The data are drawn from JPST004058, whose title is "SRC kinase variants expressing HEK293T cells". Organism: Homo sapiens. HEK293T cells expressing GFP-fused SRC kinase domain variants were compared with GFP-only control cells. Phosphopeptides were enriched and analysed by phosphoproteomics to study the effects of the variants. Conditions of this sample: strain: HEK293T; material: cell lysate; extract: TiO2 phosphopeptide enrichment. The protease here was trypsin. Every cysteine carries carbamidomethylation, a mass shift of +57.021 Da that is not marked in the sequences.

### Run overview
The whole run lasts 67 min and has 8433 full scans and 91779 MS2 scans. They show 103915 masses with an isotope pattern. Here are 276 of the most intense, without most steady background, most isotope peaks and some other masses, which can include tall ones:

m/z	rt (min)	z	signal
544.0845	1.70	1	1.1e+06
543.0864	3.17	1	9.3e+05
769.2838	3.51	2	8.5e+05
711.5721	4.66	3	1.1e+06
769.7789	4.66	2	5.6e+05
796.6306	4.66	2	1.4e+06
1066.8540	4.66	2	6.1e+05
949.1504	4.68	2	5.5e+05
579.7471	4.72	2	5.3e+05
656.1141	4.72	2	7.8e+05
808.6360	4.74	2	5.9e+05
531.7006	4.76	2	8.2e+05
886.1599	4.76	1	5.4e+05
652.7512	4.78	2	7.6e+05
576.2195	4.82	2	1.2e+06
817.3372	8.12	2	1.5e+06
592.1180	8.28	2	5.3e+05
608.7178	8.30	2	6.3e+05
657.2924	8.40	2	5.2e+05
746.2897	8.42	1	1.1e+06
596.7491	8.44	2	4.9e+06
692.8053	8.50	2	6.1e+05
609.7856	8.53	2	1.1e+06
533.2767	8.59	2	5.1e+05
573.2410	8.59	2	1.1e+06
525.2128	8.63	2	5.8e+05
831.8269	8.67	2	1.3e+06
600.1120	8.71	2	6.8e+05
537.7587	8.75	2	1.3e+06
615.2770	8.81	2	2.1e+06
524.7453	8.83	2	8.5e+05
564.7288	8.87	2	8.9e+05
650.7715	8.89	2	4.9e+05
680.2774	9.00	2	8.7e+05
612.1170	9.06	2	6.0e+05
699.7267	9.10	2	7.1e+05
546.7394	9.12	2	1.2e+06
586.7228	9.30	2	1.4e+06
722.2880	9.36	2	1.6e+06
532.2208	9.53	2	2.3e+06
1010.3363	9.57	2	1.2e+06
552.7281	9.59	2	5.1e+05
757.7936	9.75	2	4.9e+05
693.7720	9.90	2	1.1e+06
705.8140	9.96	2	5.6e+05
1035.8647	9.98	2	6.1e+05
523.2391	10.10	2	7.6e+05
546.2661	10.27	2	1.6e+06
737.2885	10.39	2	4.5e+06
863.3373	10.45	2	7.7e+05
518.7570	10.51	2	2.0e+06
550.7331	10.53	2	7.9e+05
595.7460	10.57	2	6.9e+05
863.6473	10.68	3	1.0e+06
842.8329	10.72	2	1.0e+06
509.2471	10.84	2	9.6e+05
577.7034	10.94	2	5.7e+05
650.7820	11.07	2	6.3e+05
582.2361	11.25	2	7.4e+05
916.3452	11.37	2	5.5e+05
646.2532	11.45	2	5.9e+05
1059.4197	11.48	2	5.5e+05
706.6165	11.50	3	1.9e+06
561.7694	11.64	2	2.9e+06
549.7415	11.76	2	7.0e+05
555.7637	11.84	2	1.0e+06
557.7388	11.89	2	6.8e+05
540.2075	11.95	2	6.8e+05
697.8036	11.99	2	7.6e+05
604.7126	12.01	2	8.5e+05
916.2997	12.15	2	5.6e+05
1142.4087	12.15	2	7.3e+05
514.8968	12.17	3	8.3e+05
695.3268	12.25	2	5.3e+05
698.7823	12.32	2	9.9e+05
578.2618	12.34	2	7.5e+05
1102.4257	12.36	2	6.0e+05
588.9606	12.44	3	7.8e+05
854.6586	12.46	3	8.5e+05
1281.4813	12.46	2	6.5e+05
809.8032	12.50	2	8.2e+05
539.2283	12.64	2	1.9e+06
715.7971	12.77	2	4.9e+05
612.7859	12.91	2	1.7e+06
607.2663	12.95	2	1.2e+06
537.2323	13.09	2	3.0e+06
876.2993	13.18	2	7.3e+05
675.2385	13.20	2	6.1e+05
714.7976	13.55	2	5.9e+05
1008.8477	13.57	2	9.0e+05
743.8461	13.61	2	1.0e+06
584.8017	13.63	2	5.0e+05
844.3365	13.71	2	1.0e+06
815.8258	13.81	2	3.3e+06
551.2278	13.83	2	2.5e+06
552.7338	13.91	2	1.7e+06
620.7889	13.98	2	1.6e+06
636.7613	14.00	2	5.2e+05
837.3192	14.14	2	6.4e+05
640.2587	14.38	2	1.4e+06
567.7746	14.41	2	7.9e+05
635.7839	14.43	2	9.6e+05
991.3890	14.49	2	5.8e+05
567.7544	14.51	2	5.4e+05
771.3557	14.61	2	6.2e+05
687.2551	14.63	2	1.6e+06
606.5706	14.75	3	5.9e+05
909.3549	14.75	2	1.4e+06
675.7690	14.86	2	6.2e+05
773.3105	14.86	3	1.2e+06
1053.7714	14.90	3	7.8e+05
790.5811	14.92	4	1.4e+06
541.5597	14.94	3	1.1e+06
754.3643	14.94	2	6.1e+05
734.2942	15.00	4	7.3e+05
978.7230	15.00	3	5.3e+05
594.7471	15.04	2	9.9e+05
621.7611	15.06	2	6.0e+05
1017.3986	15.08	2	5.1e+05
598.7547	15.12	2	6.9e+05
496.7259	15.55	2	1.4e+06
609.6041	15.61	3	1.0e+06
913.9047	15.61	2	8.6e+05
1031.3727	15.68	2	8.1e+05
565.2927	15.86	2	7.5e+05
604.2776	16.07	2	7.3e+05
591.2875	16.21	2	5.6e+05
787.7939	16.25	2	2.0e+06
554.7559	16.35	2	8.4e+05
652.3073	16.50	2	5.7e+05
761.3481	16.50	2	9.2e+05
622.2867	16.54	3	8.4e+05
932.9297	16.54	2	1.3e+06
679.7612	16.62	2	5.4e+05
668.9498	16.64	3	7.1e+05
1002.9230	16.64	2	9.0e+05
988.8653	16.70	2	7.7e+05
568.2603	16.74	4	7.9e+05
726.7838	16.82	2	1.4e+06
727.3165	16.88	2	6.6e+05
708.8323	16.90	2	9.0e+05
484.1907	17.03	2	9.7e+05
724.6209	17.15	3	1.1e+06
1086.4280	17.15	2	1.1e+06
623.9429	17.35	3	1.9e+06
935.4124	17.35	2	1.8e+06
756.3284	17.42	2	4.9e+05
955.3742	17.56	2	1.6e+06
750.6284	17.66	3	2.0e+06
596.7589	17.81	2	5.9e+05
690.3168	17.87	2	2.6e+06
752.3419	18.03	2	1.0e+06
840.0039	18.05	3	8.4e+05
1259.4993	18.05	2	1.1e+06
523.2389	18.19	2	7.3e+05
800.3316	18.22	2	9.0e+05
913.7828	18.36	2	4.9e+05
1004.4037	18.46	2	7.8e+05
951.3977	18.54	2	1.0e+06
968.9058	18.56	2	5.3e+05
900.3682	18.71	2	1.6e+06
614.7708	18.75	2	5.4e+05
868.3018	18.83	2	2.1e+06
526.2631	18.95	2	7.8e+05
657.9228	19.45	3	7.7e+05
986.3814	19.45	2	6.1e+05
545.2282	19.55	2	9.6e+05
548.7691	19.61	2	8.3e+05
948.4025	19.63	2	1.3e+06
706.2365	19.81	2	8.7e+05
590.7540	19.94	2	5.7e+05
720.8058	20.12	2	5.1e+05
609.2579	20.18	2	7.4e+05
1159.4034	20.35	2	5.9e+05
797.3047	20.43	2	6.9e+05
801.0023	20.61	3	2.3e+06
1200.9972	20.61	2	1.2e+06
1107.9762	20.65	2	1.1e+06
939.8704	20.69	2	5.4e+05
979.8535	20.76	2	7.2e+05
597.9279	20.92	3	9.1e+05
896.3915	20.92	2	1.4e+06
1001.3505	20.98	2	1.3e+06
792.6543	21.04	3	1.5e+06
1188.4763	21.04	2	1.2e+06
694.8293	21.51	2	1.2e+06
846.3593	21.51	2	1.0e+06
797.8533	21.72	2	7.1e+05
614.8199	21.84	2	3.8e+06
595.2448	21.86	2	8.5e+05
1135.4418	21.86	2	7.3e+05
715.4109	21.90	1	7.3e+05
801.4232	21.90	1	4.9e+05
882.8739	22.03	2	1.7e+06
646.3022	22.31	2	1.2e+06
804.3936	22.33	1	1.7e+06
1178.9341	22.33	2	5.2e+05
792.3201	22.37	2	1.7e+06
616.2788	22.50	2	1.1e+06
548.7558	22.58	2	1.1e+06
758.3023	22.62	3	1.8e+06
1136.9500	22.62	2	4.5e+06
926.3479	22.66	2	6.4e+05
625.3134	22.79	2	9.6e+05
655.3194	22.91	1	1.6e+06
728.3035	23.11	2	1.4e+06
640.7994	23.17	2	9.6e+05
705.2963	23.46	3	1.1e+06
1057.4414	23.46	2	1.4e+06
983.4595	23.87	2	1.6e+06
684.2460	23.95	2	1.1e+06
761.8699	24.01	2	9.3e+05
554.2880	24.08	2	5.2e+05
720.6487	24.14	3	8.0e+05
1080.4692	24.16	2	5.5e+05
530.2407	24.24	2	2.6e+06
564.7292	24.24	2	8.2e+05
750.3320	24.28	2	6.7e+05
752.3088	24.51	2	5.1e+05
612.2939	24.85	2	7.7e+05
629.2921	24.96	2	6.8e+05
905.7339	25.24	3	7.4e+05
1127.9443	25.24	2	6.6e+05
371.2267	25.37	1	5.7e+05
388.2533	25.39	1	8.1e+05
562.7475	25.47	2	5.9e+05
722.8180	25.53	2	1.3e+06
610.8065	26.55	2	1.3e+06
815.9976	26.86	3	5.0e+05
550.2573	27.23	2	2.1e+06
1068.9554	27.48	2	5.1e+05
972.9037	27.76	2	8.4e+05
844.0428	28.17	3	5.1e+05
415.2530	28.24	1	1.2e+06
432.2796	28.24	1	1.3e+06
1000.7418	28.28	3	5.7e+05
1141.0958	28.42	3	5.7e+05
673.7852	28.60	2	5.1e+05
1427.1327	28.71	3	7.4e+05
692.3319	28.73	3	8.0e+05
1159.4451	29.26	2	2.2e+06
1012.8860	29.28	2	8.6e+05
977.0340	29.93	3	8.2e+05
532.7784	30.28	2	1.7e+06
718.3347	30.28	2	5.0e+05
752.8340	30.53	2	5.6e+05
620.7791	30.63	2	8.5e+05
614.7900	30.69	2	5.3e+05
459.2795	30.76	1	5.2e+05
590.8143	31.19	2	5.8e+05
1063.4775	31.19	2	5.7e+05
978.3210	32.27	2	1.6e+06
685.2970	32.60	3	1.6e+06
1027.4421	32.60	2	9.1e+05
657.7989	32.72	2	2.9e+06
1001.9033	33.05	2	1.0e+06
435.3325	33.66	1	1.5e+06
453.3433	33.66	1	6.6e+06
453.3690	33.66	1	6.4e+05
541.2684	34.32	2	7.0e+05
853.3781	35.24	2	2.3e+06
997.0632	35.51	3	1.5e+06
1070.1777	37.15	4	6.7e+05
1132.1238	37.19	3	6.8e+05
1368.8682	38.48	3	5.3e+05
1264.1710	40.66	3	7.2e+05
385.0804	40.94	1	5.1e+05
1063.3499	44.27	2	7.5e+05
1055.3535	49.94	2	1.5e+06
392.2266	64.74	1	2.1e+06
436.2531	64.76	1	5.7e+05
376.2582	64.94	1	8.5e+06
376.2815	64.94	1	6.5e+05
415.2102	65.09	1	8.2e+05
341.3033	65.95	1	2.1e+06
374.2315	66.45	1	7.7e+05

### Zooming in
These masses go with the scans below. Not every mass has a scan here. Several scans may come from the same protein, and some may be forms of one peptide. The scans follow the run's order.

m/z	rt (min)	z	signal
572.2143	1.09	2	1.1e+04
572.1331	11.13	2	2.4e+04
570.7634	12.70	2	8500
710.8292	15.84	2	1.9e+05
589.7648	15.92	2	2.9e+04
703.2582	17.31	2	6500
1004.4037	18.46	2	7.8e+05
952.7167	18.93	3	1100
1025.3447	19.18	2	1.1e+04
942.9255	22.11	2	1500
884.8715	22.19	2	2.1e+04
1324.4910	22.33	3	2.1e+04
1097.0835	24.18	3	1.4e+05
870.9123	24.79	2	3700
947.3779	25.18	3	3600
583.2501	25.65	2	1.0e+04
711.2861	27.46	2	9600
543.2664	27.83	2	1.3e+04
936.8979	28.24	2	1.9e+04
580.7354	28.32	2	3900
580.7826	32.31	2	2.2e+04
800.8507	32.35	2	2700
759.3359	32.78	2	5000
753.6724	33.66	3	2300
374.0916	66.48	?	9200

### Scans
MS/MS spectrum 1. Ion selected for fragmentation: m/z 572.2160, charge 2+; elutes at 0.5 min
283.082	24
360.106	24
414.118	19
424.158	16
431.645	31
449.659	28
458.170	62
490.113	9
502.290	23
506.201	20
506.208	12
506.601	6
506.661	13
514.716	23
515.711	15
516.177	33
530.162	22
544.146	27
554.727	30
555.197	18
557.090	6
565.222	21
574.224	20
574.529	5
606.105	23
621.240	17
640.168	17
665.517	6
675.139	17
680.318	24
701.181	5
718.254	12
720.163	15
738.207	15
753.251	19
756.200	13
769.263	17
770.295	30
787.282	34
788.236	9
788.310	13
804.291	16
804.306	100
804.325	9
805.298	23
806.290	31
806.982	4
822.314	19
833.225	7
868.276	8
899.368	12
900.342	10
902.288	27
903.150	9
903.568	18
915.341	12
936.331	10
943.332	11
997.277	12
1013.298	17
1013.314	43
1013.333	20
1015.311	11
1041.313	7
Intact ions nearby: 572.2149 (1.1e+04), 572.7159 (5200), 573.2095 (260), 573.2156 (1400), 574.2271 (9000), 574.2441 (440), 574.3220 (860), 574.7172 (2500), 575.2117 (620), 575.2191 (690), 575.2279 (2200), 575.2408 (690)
Rank 1: LQNS(ph)DDDEK
Certainty: 0.99
Other candidates: none found
Fragment assignments: int(DDE) at 360.106 | y4 at 506.208 | y8-H2O(2+) at 506.661 | y5 at 621.240 | b6 at 753.251 | b7-H3PO4 at 770.295 | y6 at 788.236 | y7-H3PO4 at 804.306 | b7 at 868.276 | y7 at 902.288 | y8-NH3 at 1013.314

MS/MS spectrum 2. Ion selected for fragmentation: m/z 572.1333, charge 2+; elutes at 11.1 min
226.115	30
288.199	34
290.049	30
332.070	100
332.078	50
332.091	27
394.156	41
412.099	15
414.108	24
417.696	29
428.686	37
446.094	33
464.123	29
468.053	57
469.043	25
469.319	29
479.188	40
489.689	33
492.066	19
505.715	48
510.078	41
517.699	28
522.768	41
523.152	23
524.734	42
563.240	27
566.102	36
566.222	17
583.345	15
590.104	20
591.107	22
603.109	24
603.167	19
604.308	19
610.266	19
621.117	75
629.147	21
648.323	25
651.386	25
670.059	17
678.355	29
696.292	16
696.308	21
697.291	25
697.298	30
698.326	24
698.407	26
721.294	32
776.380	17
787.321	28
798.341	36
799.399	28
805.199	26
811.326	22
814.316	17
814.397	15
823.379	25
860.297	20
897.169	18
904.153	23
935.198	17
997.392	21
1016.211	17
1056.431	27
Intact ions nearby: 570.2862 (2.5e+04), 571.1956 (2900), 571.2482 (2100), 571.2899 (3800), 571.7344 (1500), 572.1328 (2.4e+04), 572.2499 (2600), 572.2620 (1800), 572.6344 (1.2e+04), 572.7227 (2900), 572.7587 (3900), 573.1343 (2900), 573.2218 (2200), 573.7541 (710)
Rank 1: unknown

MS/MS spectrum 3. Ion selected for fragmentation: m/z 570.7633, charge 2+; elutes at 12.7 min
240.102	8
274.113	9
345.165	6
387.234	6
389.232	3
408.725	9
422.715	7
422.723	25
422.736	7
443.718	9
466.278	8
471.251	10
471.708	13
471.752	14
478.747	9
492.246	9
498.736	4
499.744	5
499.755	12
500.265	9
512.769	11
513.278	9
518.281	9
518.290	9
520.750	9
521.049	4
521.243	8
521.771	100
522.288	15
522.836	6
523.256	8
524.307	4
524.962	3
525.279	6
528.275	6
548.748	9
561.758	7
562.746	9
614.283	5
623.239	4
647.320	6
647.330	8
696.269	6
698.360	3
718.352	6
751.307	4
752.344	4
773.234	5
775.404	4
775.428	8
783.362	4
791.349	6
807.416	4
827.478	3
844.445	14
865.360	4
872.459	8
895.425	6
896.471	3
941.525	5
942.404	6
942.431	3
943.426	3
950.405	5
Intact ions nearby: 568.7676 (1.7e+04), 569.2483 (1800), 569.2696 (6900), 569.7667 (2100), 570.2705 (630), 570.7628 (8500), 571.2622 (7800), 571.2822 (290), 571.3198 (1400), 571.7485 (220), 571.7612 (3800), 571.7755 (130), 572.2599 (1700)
Rank 1: TPS(ph)KEEIEK
Certainty: 0.99
Other candidates: none found
Fragment assignments: y3 at 389.232 | y7-H3PO4(2+) at 422.723 | y8-H3PO4(2+) at 471.251 | y7(2+) at 471.708 | y4-H2O at 500.265 | y4 at 518.281 | precursor-H3PO4(2+) at 521.771 | precursor-H2O(2+) at 561.758 | b5 at 623.239 | y5 at 647.320 | y6 at 775.428 | y7-H3PO4 at 844.445 | b7 at 865.360 | y7 at 942.431

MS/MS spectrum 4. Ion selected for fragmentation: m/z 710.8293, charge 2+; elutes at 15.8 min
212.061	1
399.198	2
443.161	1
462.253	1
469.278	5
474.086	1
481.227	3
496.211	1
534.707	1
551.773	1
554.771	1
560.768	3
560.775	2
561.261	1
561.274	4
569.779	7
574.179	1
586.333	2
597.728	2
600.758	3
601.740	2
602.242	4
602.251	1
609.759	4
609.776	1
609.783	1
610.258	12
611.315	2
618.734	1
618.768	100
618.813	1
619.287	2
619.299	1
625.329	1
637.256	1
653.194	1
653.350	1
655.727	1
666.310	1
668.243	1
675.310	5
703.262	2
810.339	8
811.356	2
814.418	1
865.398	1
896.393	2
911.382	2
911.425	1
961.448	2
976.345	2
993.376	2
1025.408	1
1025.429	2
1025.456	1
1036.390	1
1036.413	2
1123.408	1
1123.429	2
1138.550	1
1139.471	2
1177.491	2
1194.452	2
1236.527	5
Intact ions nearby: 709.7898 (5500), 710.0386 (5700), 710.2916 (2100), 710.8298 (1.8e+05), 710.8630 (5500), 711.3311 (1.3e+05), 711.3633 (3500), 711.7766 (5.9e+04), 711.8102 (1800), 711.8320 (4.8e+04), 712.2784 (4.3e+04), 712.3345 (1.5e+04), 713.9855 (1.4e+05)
Rank 1: ALPNNTSSS(ph)PQPK
Certainty: 0.65
Other candidates: ALPNNTSS(ph)SPQPK (0.20); ALPNNTS(ph)SSPQPK (0.10)
Fragment assignments (best match): y4 at 469.278 | y11-H3PO4(2+) at 569.779 | y11-H2O(2+) at 609.759 | y11-NH3(2+) at 610.258 | b6 at 611.315 | y11(2+) at 618.768 | y6-H3PO4 at 625.329 | y12-H2O(2+) at 666.310 | y12(2+) at 675.310 | y7 at 810.339 | y8 at 911.382 | y9 at 1025.429 | y11-H3PO4 at 1138.550 | y10 at 1139.471 | b11 at 1177.491 | y11 at 1236.527

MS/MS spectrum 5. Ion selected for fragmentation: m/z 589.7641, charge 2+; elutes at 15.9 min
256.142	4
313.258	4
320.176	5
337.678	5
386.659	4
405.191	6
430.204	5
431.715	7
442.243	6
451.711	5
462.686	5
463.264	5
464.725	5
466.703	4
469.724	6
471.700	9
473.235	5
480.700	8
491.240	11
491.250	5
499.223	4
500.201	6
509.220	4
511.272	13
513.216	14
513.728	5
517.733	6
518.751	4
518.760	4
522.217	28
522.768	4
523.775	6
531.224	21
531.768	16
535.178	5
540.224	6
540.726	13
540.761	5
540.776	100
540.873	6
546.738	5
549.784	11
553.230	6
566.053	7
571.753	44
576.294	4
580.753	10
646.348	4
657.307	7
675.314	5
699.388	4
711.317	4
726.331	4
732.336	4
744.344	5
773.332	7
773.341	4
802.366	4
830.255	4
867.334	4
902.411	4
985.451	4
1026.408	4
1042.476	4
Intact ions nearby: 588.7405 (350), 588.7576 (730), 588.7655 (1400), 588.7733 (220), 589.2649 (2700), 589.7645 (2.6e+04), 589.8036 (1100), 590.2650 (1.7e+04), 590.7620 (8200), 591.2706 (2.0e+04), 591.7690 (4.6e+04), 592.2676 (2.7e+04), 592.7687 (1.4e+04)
Rank 1: RRES(ph)YSTTV
Certainty: 0.75
Other candidates: RRESYS(ph)TTV (0.10); RRESY(ph)STTV (0.05)
Fragment assignments (best match): b4-H3PO4(2+) at 256.142 | y3 at 320.176 | b5-H3PO4(2+) at 337.678 | b5(2+) at 386.659 | b7-H3PO4(2+) at 431.715 | b3 at 442.243 | b7-H2O(2+) at 471.700 | b7(2+) at 480.700 | b4-H3PO4 at 511.272 | b8-H2O(2+) at 522.217 | b8(2+) at 531.224 | precursor-H3PO4(2+) at 540.776 | precursor-H2O(2+) at 580.753

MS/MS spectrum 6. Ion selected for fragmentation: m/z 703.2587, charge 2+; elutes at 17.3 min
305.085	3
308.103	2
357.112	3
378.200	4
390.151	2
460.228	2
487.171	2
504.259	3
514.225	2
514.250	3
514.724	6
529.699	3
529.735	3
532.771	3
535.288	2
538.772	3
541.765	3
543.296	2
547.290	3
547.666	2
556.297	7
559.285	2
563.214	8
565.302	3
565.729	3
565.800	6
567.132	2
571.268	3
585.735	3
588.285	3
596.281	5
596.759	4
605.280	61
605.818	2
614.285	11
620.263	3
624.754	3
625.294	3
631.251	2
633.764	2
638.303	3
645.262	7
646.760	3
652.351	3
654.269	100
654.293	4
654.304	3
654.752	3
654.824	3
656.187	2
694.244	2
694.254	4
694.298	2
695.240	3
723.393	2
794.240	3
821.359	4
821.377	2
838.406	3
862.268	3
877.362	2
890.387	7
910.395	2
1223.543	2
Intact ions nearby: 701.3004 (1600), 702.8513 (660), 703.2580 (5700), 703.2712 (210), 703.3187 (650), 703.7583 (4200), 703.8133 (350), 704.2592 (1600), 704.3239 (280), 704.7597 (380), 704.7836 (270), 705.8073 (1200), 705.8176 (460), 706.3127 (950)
Rank 1: S(ph)LHS(ph)AHS(ph)LASR
Certainty: 0.55
Other candidates: S(ph)LHS(ph)AHSLAS(ph)R (0.10)
Fragment assignments (best match): a3 at 390.151 | b4-H3PO4 at 487.171 | y9-H3PO4(2+) at 514.225 | y9(2+) at 563.214 | b4-H2O at 567.132 | y6-H3PO4 at 652.351 | precursor-H3PO4(2+) at 654.269 | b5 at 656.187 | precursor-H2O(2+) at 694.254 | y7-H3PO4 at 723.393 | y7 at 821.359 | b7-H3PO4 at 862.268 | y8-H3PO4 at 890.387

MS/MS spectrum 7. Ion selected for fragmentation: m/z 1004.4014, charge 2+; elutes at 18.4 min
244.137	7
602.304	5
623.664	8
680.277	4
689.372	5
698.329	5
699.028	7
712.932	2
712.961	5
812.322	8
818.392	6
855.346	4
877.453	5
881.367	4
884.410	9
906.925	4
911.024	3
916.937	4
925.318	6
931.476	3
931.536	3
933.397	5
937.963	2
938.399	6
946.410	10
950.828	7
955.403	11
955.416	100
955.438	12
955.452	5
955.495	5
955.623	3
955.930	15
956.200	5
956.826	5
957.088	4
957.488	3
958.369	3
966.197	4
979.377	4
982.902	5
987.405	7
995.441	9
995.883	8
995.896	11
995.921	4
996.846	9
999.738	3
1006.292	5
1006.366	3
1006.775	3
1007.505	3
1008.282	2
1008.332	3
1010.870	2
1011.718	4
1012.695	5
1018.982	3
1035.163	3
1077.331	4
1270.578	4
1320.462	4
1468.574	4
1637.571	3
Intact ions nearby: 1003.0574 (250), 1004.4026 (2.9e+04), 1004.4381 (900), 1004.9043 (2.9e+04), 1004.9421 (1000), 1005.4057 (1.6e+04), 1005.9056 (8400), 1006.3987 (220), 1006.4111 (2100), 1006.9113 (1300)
Rank 1: S(ph)RPTSEGS(ph)DIESTEPQK
Certainty: 0.15
Other candidates: SRPTS(ph)EGS(ph)DIESTEPQK (0.15); S(ph)RPTS(ph)EGSDIESTEPQK (0.15)
Fragment assignments (best match): y5 at 602.304 | y7 at 818.392 | y8 at 931.476 | precursor-H3PO4(2+) at 955.416 | precursor-NH3(2+) at 995.883 | b9 at 1077.331 | y13-H2O at 1468.574

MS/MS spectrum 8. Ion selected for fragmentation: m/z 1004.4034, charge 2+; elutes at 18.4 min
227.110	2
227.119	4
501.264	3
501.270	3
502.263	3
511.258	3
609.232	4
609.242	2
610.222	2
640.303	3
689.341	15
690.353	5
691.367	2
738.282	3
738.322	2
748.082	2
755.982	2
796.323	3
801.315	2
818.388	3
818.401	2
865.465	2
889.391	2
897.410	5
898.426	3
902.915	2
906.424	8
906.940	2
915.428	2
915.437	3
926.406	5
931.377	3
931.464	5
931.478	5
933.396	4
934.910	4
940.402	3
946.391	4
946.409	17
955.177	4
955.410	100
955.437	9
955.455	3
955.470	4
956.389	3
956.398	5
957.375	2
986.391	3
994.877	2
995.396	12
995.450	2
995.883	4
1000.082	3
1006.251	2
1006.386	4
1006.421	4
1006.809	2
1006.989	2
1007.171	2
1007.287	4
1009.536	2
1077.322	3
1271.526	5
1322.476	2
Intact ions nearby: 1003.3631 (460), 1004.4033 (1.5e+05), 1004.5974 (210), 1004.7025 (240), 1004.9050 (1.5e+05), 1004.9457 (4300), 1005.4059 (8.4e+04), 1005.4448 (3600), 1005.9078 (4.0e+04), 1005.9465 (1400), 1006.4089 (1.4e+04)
Rank 1: S(ph)RPTSEGS(ph)DIESTEPQK
Certainty: 0.65
Other candidates: SRPTS(ph)EGS(ph)DIESTEPQK (0.15); SRPT(ph)SEGS(ph)DIESTEPQK (0.05)
Fragment assignments (best match): y4 at 501.264 | b5-H3PO4 at 511.258 | b5 at 609.242 | b6-H3PO4 at 640.303 | y6 at 689.341 | b6 at 738.282 | y7 at 818.388 | y8 at 931.478 | precursor-H3PO4(2+) at 955.410 | precursor-H2O(2+) at 995.396 | precursor-NH3(2+) at 995.883 | b9 at 1077.322

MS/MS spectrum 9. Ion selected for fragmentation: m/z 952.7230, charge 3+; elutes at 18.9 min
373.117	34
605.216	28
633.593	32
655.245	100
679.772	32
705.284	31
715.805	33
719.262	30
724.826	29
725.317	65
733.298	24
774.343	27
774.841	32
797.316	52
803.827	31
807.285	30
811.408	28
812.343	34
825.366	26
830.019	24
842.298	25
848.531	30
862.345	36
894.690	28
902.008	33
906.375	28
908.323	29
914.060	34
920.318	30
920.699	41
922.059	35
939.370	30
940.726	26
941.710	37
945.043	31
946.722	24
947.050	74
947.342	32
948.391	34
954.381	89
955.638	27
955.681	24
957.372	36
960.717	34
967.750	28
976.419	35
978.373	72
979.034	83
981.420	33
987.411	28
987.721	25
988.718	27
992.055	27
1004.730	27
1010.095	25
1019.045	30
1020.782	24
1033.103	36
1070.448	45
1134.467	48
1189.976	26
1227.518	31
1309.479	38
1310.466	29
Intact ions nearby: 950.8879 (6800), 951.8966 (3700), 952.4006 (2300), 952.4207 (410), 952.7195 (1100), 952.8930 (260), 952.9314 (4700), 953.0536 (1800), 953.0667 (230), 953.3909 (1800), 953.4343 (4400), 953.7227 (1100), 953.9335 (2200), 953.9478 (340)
Rank 1: ENM(ox)AQESSIQEQGVTSNTS(ph)DSESSSK
Certainty: 0.25
Other candidates: ENM(ox)AQESSIQEQGVTSNTSDS(ph)ESSSK (0.10); ENM(ox)AQESSIQEQGVTSNT(ph)SDSESSSK (0.05); ENM(ox)AQESSIQEQGVTS(ph)NTSDSESSSK (0.05)
Fragment assignments (best match): b3-H2O at 373.117 | y12(2+) at 655.245 | b6 at 719.262 | y14(2+) at 733.298 | y15(2+) at 797.316 | precursor-H2O(3+) at 946.722 | precursor-NH3(3+) at 947.050 | b10 at 1134.467 | y12 at 1309.479

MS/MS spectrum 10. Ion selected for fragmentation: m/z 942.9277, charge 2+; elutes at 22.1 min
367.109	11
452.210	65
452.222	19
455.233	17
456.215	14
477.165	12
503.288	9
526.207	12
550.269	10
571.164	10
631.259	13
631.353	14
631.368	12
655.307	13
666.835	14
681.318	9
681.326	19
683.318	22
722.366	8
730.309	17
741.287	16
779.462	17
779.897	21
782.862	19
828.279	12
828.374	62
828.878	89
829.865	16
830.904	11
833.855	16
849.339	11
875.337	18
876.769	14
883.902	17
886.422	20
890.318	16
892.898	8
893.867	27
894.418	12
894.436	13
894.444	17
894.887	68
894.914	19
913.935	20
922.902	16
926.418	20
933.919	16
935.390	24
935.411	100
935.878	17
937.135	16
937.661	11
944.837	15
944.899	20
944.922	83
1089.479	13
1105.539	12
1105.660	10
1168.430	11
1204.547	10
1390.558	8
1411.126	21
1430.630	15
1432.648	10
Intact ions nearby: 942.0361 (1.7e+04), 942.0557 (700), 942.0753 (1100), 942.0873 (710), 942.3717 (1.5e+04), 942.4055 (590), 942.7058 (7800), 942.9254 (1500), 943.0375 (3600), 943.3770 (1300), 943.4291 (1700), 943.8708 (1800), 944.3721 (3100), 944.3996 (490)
Rank 1: TQPQPEPPS(ph)PDQQVTR
Certainty: 0.90
Other candidates: none found
Fragment assignments: b4 at 455.233 | y4 at 503.288 | y5 at 631.353 | y12-H3PO4(2+) at 666.835 | b6 at 681.318 | y14(2+) at 828.374 | y14(2+)+i at 828.878 | y15-NH3(2+) at 883.902 | precursor-H2O(2+) at 933.919 | y9-H2O at 1089.479 | y10 at 1204.547 | y12 at 1430.630

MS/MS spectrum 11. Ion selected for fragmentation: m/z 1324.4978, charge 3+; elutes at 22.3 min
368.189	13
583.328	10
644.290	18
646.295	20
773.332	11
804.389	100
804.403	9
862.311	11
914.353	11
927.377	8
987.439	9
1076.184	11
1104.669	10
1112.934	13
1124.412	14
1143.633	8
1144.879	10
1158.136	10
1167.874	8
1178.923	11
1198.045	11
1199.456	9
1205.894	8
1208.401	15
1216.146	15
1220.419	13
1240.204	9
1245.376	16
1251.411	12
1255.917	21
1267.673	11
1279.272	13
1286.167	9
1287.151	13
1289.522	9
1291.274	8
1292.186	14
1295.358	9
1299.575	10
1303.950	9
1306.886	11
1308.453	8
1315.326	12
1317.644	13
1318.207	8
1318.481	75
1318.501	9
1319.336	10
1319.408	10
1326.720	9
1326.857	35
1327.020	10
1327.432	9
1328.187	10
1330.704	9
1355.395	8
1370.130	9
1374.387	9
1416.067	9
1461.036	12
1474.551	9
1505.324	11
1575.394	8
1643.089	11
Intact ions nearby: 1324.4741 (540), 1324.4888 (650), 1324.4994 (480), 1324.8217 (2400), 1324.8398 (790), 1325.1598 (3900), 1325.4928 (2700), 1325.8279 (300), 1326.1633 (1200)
Rank 1: EKQEEEVDY(ph)ESEEEEEREGEENDDEDMQEER
Certainty: 0.55
Other candidates: none found
Fragment assignments: b3-H2O at 368.189 | b5 at 644.290 | b6 at 773.332 | b8 at 987.439 | precursor-H2O(3+) at 1318.481 | b23(2+) at 1461.036

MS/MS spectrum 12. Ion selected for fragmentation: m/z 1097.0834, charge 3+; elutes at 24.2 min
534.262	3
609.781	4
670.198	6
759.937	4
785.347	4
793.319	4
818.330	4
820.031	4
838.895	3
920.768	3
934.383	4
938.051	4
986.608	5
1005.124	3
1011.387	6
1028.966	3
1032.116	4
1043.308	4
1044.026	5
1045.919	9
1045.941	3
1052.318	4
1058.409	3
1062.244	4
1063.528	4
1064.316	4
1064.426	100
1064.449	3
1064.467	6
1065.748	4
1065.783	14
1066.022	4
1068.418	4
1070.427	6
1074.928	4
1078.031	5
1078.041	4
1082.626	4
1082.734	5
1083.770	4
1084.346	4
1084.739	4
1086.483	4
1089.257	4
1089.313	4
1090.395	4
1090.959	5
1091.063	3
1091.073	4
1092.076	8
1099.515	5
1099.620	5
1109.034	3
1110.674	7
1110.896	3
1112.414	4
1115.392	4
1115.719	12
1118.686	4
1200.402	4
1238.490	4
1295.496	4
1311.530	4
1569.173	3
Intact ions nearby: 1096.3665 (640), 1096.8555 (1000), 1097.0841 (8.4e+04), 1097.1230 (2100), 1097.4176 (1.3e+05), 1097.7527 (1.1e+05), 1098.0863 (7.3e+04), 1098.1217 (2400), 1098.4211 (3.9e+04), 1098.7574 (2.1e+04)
Rank 1: none found

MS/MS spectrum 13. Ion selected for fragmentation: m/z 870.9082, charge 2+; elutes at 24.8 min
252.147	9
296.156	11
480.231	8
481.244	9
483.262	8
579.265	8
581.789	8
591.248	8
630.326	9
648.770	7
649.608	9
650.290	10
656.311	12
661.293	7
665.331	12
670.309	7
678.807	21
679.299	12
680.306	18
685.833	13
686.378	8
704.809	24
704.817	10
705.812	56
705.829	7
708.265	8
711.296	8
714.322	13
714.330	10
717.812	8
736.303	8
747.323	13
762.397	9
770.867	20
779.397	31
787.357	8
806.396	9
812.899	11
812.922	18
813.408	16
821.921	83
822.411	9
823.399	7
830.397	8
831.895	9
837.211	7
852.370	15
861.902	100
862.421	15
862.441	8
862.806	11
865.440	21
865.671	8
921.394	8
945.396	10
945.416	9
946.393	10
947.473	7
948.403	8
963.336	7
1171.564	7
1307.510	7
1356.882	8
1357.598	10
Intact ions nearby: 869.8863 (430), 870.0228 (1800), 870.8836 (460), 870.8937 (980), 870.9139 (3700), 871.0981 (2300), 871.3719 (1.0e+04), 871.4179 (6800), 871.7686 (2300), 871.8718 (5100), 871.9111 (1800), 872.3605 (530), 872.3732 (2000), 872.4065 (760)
Rank 1: EALAPNSLS(ph)PSPQGHR
Certainty: 0.65
Other candidates: EALAPNSLSPS(ph)PQGHR (0.20)
Fragment assignments (best match): y4-NH3 at 480.231 | b7-H2O at 665.331 | y12(2+) at 678.807 | y13-NH3(2+) at 705.812 | y13(2+) at 714.322 | y14(2+) at 770.867 | b8-NH3 at 779.397 | precursor-H3PO4(2+) at 821.921 | precursor-H2O(2+) at 861.902 | b9-H3PO4 at 865.440 | y8 at 945.396 | b9-H2O at 945.416 | b9-NH3 at 946.393

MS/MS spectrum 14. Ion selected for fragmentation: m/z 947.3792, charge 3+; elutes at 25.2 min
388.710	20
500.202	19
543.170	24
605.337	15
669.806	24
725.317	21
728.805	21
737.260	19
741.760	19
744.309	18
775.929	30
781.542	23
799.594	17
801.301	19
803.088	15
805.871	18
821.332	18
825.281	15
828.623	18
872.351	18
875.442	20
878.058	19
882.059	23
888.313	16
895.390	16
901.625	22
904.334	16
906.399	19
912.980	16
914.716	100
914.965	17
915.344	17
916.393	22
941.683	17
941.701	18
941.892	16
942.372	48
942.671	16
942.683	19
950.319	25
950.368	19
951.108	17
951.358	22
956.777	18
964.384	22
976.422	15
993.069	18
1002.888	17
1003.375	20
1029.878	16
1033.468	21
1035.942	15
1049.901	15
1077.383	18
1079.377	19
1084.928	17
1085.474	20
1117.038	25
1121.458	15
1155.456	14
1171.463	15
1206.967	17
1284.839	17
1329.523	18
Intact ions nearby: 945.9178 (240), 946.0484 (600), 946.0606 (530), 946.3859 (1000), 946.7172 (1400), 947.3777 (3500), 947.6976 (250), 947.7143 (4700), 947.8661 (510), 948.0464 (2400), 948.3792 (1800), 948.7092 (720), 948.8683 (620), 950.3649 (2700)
Rank 1: none found

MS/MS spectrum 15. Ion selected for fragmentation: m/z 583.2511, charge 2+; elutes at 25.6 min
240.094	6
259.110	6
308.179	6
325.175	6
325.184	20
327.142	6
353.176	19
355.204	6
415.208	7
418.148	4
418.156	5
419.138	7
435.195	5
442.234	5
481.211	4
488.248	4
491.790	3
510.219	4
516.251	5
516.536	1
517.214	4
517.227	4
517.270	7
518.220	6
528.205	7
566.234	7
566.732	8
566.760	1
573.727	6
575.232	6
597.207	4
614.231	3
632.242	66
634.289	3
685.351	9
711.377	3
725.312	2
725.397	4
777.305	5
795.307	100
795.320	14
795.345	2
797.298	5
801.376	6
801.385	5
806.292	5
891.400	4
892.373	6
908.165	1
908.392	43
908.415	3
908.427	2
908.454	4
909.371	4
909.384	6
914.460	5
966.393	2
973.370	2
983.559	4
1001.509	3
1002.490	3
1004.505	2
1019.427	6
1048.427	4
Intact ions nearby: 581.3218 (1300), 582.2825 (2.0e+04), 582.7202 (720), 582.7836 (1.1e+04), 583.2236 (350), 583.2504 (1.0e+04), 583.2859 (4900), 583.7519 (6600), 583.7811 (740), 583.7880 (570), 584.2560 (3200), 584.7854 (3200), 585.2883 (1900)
Rank 1: EQIYDVY(ph)R
Certainty: 0.99
Other candidates: none found
Fragment assignments: b2-H2O at 240.094 | y2 at 418.148 | y7-NH3(2+) at 510.219 | b4-H2O at 516.251 | y3 at 517.214 | b4-NH3 at 517.227 | y4-H2O at 614.231 | y4 at 632.242 | y5-H2O at 777.305 | y5 at 795.307 | y6 at 908.392 | b7-H2O at 973.370 | y7-NH3 at 1019.427

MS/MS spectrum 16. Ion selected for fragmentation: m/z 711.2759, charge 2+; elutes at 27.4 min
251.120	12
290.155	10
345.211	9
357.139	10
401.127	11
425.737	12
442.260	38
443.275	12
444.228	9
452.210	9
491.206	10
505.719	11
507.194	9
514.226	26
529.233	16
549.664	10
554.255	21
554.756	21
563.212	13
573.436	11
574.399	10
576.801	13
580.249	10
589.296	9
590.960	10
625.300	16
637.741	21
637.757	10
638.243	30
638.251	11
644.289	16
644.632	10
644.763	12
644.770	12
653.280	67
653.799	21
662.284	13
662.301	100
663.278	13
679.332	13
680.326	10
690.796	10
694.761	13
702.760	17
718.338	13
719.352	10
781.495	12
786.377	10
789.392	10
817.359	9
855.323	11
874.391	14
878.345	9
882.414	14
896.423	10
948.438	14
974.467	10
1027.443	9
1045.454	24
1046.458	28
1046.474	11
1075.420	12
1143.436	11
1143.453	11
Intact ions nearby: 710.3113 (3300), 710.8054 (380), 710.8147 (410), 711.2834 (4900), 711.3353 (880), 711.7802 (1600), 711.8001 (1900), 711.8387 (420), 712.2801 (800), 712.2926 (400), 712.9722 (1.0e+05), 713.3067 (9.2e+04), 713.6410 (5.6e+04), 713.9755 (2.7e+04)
Rank 1: FMGNSS(ph)EDALDR
Certainty: 0.50
Other candidates: FMGNS(ph)SEDALDR (0.40)
Fragment assignments (best match): a2 at 251.120 | y10-H2O(2+) at 563.212 | y5 at 589.296 | y11(2+) at 637.741 | y11(2+)+i at 638.243 | precursor-H3PO4(2+) at 662.284 | precursor-NH3(2+) at 702.760 | y6 at 718.338 | y8-H3PO4 at 874.391 | y10-H3PO4 at 1045.454 | y10-H3PO4+i at 1046.458 | y10 at 1143.436

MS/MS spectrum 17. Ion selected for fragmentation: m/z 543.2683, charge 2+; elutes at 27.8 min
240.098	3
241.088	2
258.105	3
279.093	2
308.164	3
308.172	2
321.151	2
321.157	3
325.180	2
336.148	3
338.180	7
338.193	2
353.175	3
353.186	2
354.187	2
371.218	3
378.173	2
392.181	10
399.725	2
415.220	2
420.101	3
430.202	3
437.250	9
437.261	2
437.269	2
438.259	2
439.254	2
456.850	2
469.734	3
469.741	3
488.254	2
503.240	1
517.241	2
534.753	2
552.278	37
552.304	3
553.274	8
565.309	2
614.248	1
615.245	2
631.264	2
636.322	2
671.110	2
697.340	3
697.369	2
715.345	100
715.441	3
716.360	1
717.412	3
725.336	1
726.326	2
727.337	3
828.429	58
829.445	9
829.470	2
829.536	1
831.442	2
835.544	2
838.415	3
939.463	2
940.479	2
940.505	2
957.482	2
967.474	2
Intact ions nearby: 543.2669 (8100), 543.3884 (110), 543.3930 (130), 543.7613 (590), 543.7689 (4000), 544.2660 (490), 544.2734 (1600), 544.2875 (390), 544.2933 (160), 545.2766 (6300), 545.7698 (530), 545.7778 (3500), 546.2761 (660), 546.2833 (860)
Against scan 15, this peptide measures about 79.97 Da lighter. Moved by the same mass: that scan's y2 to 338.180, y3 to 437.250, y4 to 552.278, y5 to 715.345, y6 to 828.429.
Rank 1: EQIYDVYR
Certainty: 0.99
Other candidates: none found
Fragment assignments: b2-H2O at 240.098 | b2 at 258.105 | y2-NH3 at 321.157 | y2 at 338.180 | b3-H2O at 353.186 | int(IYD) at 392.181 | y3 at 437.250 | y7-H2O(2+) at 469.741 | precursor-NH3(2+) at 534.753 | y4 at 552.278 | b5-H2O at 631.264 | y5-H2O at 697.340 | y5 at 715.345 | y6 at 828.429 | y7-NH3 at 939.463

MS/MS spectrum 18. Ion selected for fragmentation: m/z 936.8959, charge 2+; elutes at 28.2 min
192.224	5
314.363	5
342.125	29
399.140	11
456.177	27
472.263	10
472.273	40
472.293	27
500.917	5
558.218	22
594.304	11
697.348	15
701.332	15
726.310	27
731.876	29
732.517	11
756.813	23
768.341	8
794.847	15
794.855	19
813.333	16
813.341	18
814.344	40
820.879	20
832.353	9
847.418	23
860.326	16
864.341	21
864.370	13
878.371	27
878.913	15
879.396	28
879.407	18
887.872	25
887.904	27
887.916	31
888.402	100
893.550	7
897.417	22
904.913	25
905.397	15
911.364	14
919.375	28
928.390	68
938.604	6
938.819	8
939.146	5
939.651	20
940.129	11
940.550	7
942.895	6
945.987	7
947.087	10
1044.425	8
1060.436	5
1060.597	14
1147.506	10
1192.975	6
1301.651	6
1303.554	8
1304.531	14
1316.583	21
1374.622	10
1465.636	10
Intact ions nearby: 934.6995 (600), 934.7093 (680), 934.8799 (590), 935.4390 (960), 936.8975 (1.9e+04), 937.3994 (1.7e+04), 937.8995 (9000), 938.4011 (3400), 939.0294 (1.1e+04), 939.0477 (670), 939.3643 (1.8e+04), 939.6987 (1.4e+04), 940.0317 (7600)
Rank 1: M(ox)HGGTGFAGIDSSS(ph)PEVK
Certainty: 0.30
Other candidates: none found
Fragment assignments: b3 at 342.125 | b4 at 399.140 | y4 at 472.273 | y6 at 726.310 | b9-CH4SO at 768.341 | y16(2+) at 794.847 | y7 at 813.341 | b9-H2O at 814.344 | b9 at 832.353 | precursor-H3PO4(2+) at 887.904 | precursor-NH3(2+) at 928.390 | b11 at 1060.436 | b12 at 1147.506 | b14-H3PO4 at 1303.554 | y12 at 1316.583

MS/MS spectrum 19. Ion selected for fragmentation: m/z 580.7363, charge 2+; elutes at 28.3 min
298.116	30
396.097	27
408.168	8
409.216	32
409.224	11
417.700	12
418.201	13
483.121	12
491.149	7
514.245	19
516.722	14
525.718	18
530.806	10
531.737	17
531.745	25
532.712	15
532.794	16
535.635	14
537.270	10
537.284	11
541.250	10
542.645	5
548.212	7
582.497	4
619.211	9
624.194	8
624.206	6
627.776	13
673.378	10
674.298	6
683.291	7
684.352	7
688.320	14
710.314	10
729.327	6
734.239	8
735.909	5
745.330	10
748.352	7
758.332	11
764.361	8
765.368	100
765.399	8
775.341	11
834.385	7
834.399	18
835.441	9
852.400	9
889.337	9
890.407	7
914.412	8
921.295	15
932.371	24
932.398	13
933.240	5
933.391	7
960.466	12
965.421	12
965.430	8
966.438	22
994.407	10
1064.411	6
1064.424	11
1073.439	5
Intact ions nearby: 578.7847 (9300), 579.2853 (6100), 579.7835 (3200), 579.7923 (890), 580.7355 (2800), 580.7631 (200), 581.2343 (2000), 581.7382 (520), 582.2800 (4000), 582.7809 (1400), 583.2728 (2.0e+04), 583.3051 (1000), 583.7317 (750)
Rank 1: PMS(ph)PMQYAR
Certainty: 0.99
Other candidates: none found
Fragment assignments: b3-H3PO4 at 298.116 | b3 at 396.097 | y3 at 409.216 | y7-H3PO4(2+) at 417.700 | y7-H3PO4(2+)+i at 418.201 | precursor-H3PO4(2+) at 531.745 | y4 at 537.284 | b5 at 624.194 | b6-H2O at 734.239 | y6-NH3 at 748.352 | y6 at 765.368 | y7-H3PO4 at 834.399 | y7 at 932.371 | y8-H3PO4 at 965.430

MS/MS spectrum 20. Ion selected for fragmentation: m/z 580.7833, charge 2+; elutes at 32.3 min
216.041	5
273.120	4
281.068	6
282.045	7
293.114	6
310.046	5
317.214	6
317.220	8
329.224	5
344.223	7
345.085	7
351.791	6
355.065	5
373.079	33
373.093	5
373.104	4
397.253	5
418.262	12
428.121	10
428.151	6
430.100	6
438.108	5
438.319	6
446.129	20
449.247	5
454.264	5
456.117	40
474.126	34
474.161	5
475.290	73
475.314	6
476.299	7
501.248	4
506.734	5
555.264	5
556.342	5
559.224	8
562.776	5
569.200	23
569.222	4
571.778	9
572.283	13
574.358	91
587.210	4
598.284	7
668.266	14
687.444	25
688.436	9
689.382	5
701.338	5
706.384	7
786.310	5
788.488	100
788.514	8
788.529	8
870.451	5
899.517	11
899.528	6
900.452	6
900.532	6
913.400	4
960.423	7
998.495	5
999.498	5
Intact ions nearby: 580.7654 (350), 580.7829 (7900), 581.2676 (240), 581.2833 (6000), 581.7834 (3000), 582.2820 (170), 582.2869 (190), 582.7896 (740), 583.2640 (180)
Rank 1: Y(ph)ETLVGTIGK
Certainty: 0.99
Other candidates: none found
Fragment assignments: a1 at 216.041 | y3 at 317.220 | y7(2+) at 344.223 | a2 at 345.085 | b2-H2O at 355.065 | b2 at 373.079 | y4 at 418.262 | a3 at 446.129 | b3-H2O at 456.117 | b3 at 474.126 | y5 at 475.290 | y6-H2O at 556.342 | b4-H2O at 569.200 | precursor-H2O(2+) at 571.778 | precursor-H2O(2+)+i at 572.283 | y6 at 574.358 | b4 at 587.210 | b5-H2O at 668.266 | y7 at 687.444 | y8 at 788.488 | y9-H2O at 899.517

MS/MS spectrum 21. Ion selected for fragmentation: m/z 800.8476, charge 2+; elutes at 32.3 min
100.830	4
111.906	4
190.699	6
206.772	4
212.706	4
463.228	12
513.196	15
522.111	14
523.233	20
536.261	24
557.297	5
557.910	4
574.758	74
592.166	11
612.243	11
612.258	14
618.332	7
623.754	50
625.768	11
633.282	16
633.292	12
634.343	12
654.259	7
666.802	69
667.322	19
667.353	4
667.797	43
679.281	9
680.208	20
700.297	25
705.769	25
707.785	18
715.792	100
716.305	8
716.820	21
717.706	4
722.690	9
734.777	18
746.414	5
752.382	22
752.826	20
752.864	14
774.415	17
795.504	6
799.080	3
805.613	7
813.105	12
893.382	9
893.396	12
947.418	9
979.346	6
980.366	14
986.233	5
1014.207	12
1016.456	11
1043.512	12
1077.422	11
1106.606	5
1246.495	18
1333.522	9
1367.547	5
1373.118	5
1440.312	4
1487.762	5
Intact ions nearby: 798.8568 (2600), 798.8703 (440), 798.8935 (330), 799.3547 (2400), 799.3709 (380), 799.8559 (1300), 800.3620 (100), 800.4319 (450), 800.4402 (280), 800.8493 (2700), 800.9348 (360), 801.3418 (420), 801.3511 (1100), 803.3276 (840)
Rank 1: GLPSPYNMSS(ph)APGSR
Certainty: 0.60
Other candidates: GLPSPYNMSSAPGS(ph)R (0.25); GLPSPYNMS(ph)SAPGSR (0.05)
Fragment assignments (best match): y11-H3PO4(2+) at 574.758 | y11(2+) at 623.754 | y6 at 654.259 | y13-H3PO4(2+) at 666.802 | y13(2+) at 715.792 | b9 at 947.418 | b10-H3PO4 at 1016.456 | y11 at 1246.495 | y12 at 1333.522

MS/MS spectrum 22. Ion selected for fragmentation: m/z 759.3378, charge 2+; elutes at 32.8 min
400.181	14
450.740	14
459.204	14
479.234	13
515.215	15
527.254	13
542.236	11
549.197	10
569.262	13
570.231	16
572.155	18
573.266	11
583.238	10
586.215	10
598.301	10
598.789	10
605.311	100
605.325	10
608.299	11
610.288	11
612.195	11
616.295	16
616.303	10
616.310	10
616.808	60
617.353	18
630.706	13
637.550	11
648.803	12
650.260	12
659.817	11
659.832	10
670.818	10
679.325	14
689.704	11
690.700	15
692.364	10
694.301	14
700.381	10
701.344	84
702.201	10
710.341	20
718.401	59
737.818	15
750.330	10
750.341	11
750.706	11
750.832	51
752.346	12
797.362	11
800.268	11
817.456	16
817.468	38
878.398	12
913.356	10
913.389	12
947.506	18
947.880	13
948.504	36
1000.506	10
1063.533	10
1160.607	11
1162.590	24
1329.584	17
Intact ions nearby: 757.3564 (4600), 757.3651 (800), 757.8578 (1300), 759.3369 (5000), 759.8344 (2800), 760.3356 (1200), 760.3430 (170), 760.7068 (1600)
Rank 1: TSS(ph)TDEVLSLEEK
Certainty: 0.80
Other candidates: TSST(ph)DEVLSLEEK (0.10)
Fragment assignments (best match): b5 at 572.155 | y5 at 605.311 | y11-H3PO4(2+) at 616.303 | y12-H3PO4(2+) at 659.817 | y6-H2O at 700.381 | precursor-H3PO4(2+) at 710.341 | y6 at 718.401 | precursor-H2O(2+) at 750.330 | precursor-NH3(2+) at 750.832 | b7 at 800.268 | y7 at 817.468 | b8 at 913.356 | y10 at 1162.590 | y11 at 1329.584

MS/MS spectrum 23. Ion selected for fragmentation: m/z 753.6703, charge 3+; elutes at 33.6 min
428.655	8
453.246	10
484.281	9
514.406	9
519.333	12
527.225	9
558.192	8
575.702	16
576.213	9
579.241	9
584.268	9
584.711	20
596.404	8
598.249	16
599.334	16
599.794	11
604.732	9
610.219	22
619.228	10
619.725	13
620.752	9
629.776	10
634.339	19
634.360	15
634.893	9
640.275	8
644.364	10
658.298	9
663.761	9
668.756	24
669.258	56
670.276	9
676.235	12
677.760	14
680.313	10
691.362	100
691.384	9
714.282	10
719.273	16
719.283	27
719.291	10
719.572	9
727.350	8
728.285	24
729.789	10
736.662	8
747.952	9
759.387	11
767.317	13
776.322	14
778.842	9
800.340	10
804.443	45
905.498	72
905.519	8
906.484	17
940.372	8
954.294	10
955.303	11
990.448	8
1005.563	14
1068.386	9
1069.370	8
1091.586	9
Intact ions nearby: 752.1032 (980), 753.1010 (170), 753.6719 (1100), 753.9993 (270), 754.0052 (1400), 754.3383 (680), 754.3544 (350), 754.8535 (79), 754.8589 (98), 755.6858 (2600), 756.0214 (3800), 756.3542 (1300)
Rank 1: S(ph)SSHDSGTDITSVTLGDTTAVK
Certainty: 0.35
Other candidates: SSSHDS(ph)GTDITSVTLGDTTAVK (0.20); SSS(ph)HDSGTDITSVTLGDTTAVK (0.15); SS(ph)SHDSGTDITSVTLGDTTAVK (0.15)
Fragment assignments (best match): b9-H3PO4(2+) at 428.655 | y9(2+) at 453.246 | b11-H2O(2+) at 575.702 | b12-H3PO4(2+) at 579.241 | b11(2+) at 584.711 | b12-H2O(2+) at 619.228 | b12-H2O(2+)+i at 619.725 | y6 at 634.339 | y13-H2O(2+) at 644.364 | b13-H2O(2+) at 668.756 | b13(2+) at 677.760 | y7 at 691.362 | b14-H2O(2+) at 719.283 | b14(2+) at 728.285 | y8 at 804.443 | y9 at 905.498 | b9 at 954.294 | b9+i at 955.303 | y11 at 1091.586

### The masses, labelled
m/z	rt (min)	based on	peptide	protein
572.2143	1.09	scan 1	LQNS(ph)DDDEK	LEO1
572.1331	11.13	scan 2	not assigned	-
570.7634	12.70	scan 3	TPS(ph)KEEIEK	R3HDM2
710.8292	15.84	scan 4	ALPNNTSSS(ph)PQPK (site uncertain)	TP53
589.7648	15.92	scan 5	RRES(ph)YSTTV (site uncertain)	EVI5
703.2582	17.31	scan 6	S(ph)LHS(ph)AHS(ph)LASR (uncertain)	SEC16A, if the peptide is right
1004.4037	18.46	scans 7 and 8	S(ph)RPTSEGS(ph)DIESTEPQK (site uncertain)	LARP7
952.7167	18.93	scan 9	ENM(ox)AQESSIQEQGVTSNTS(ph)DSESSSK (only a guess)	DLG3 (or a close relative), if the peptide is right
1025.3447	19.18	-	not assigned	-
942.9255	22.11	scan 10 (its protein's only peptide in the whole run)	TQPQPEPPS(ph)PDQQVTR	RNF43 (rests on one peptide)
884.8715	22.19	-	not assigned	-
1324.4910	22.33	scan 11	EKQEEEVDY(ph)ESEEEEEREGEENDDEDMQEER (uncertain)	POLR1A, if the peptide is right
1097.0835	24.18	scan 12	not assigned	-
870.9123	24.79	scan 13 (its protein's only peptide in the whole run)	EALAPNSLS(ph)PSPQGHR (site uncertain)	INPP5J (rests on one peptide)
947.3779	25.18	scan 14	not assigned	-
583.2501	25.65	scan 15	EQIYDVY(ph)R	EIF4A3
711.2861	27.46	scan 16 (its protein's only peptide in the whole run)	FMGNSS(ph)EDALDR (site uncertain)	SLC9A6 (rests on one peptide)
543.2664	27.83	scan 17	EQIYDVYR	EIF4A3
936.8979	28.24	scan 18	M(ox)HGGTGFAGIDSSS(ph)PEVK (only a guess)	PCBP1, if the peptide is right
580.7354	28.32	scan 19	PMS(ph)PMQYAR	IVNS1ABP
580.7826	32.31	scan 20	Y(ph)ETLVGTIGK	MPHOSPH6
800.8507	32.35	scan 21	GLPSPYNMSS(ph)APGSR (site uncertain)	DSP
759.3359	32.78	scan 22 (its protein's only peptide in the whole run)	TSS(ph)TDEVLSLEEK (site uncertain)	TCF3 (rests on one peptide)
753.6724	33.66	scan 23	S(ph)SSHDSGTDITSVTLGDTTAVK (site uncertain)	KMT2A
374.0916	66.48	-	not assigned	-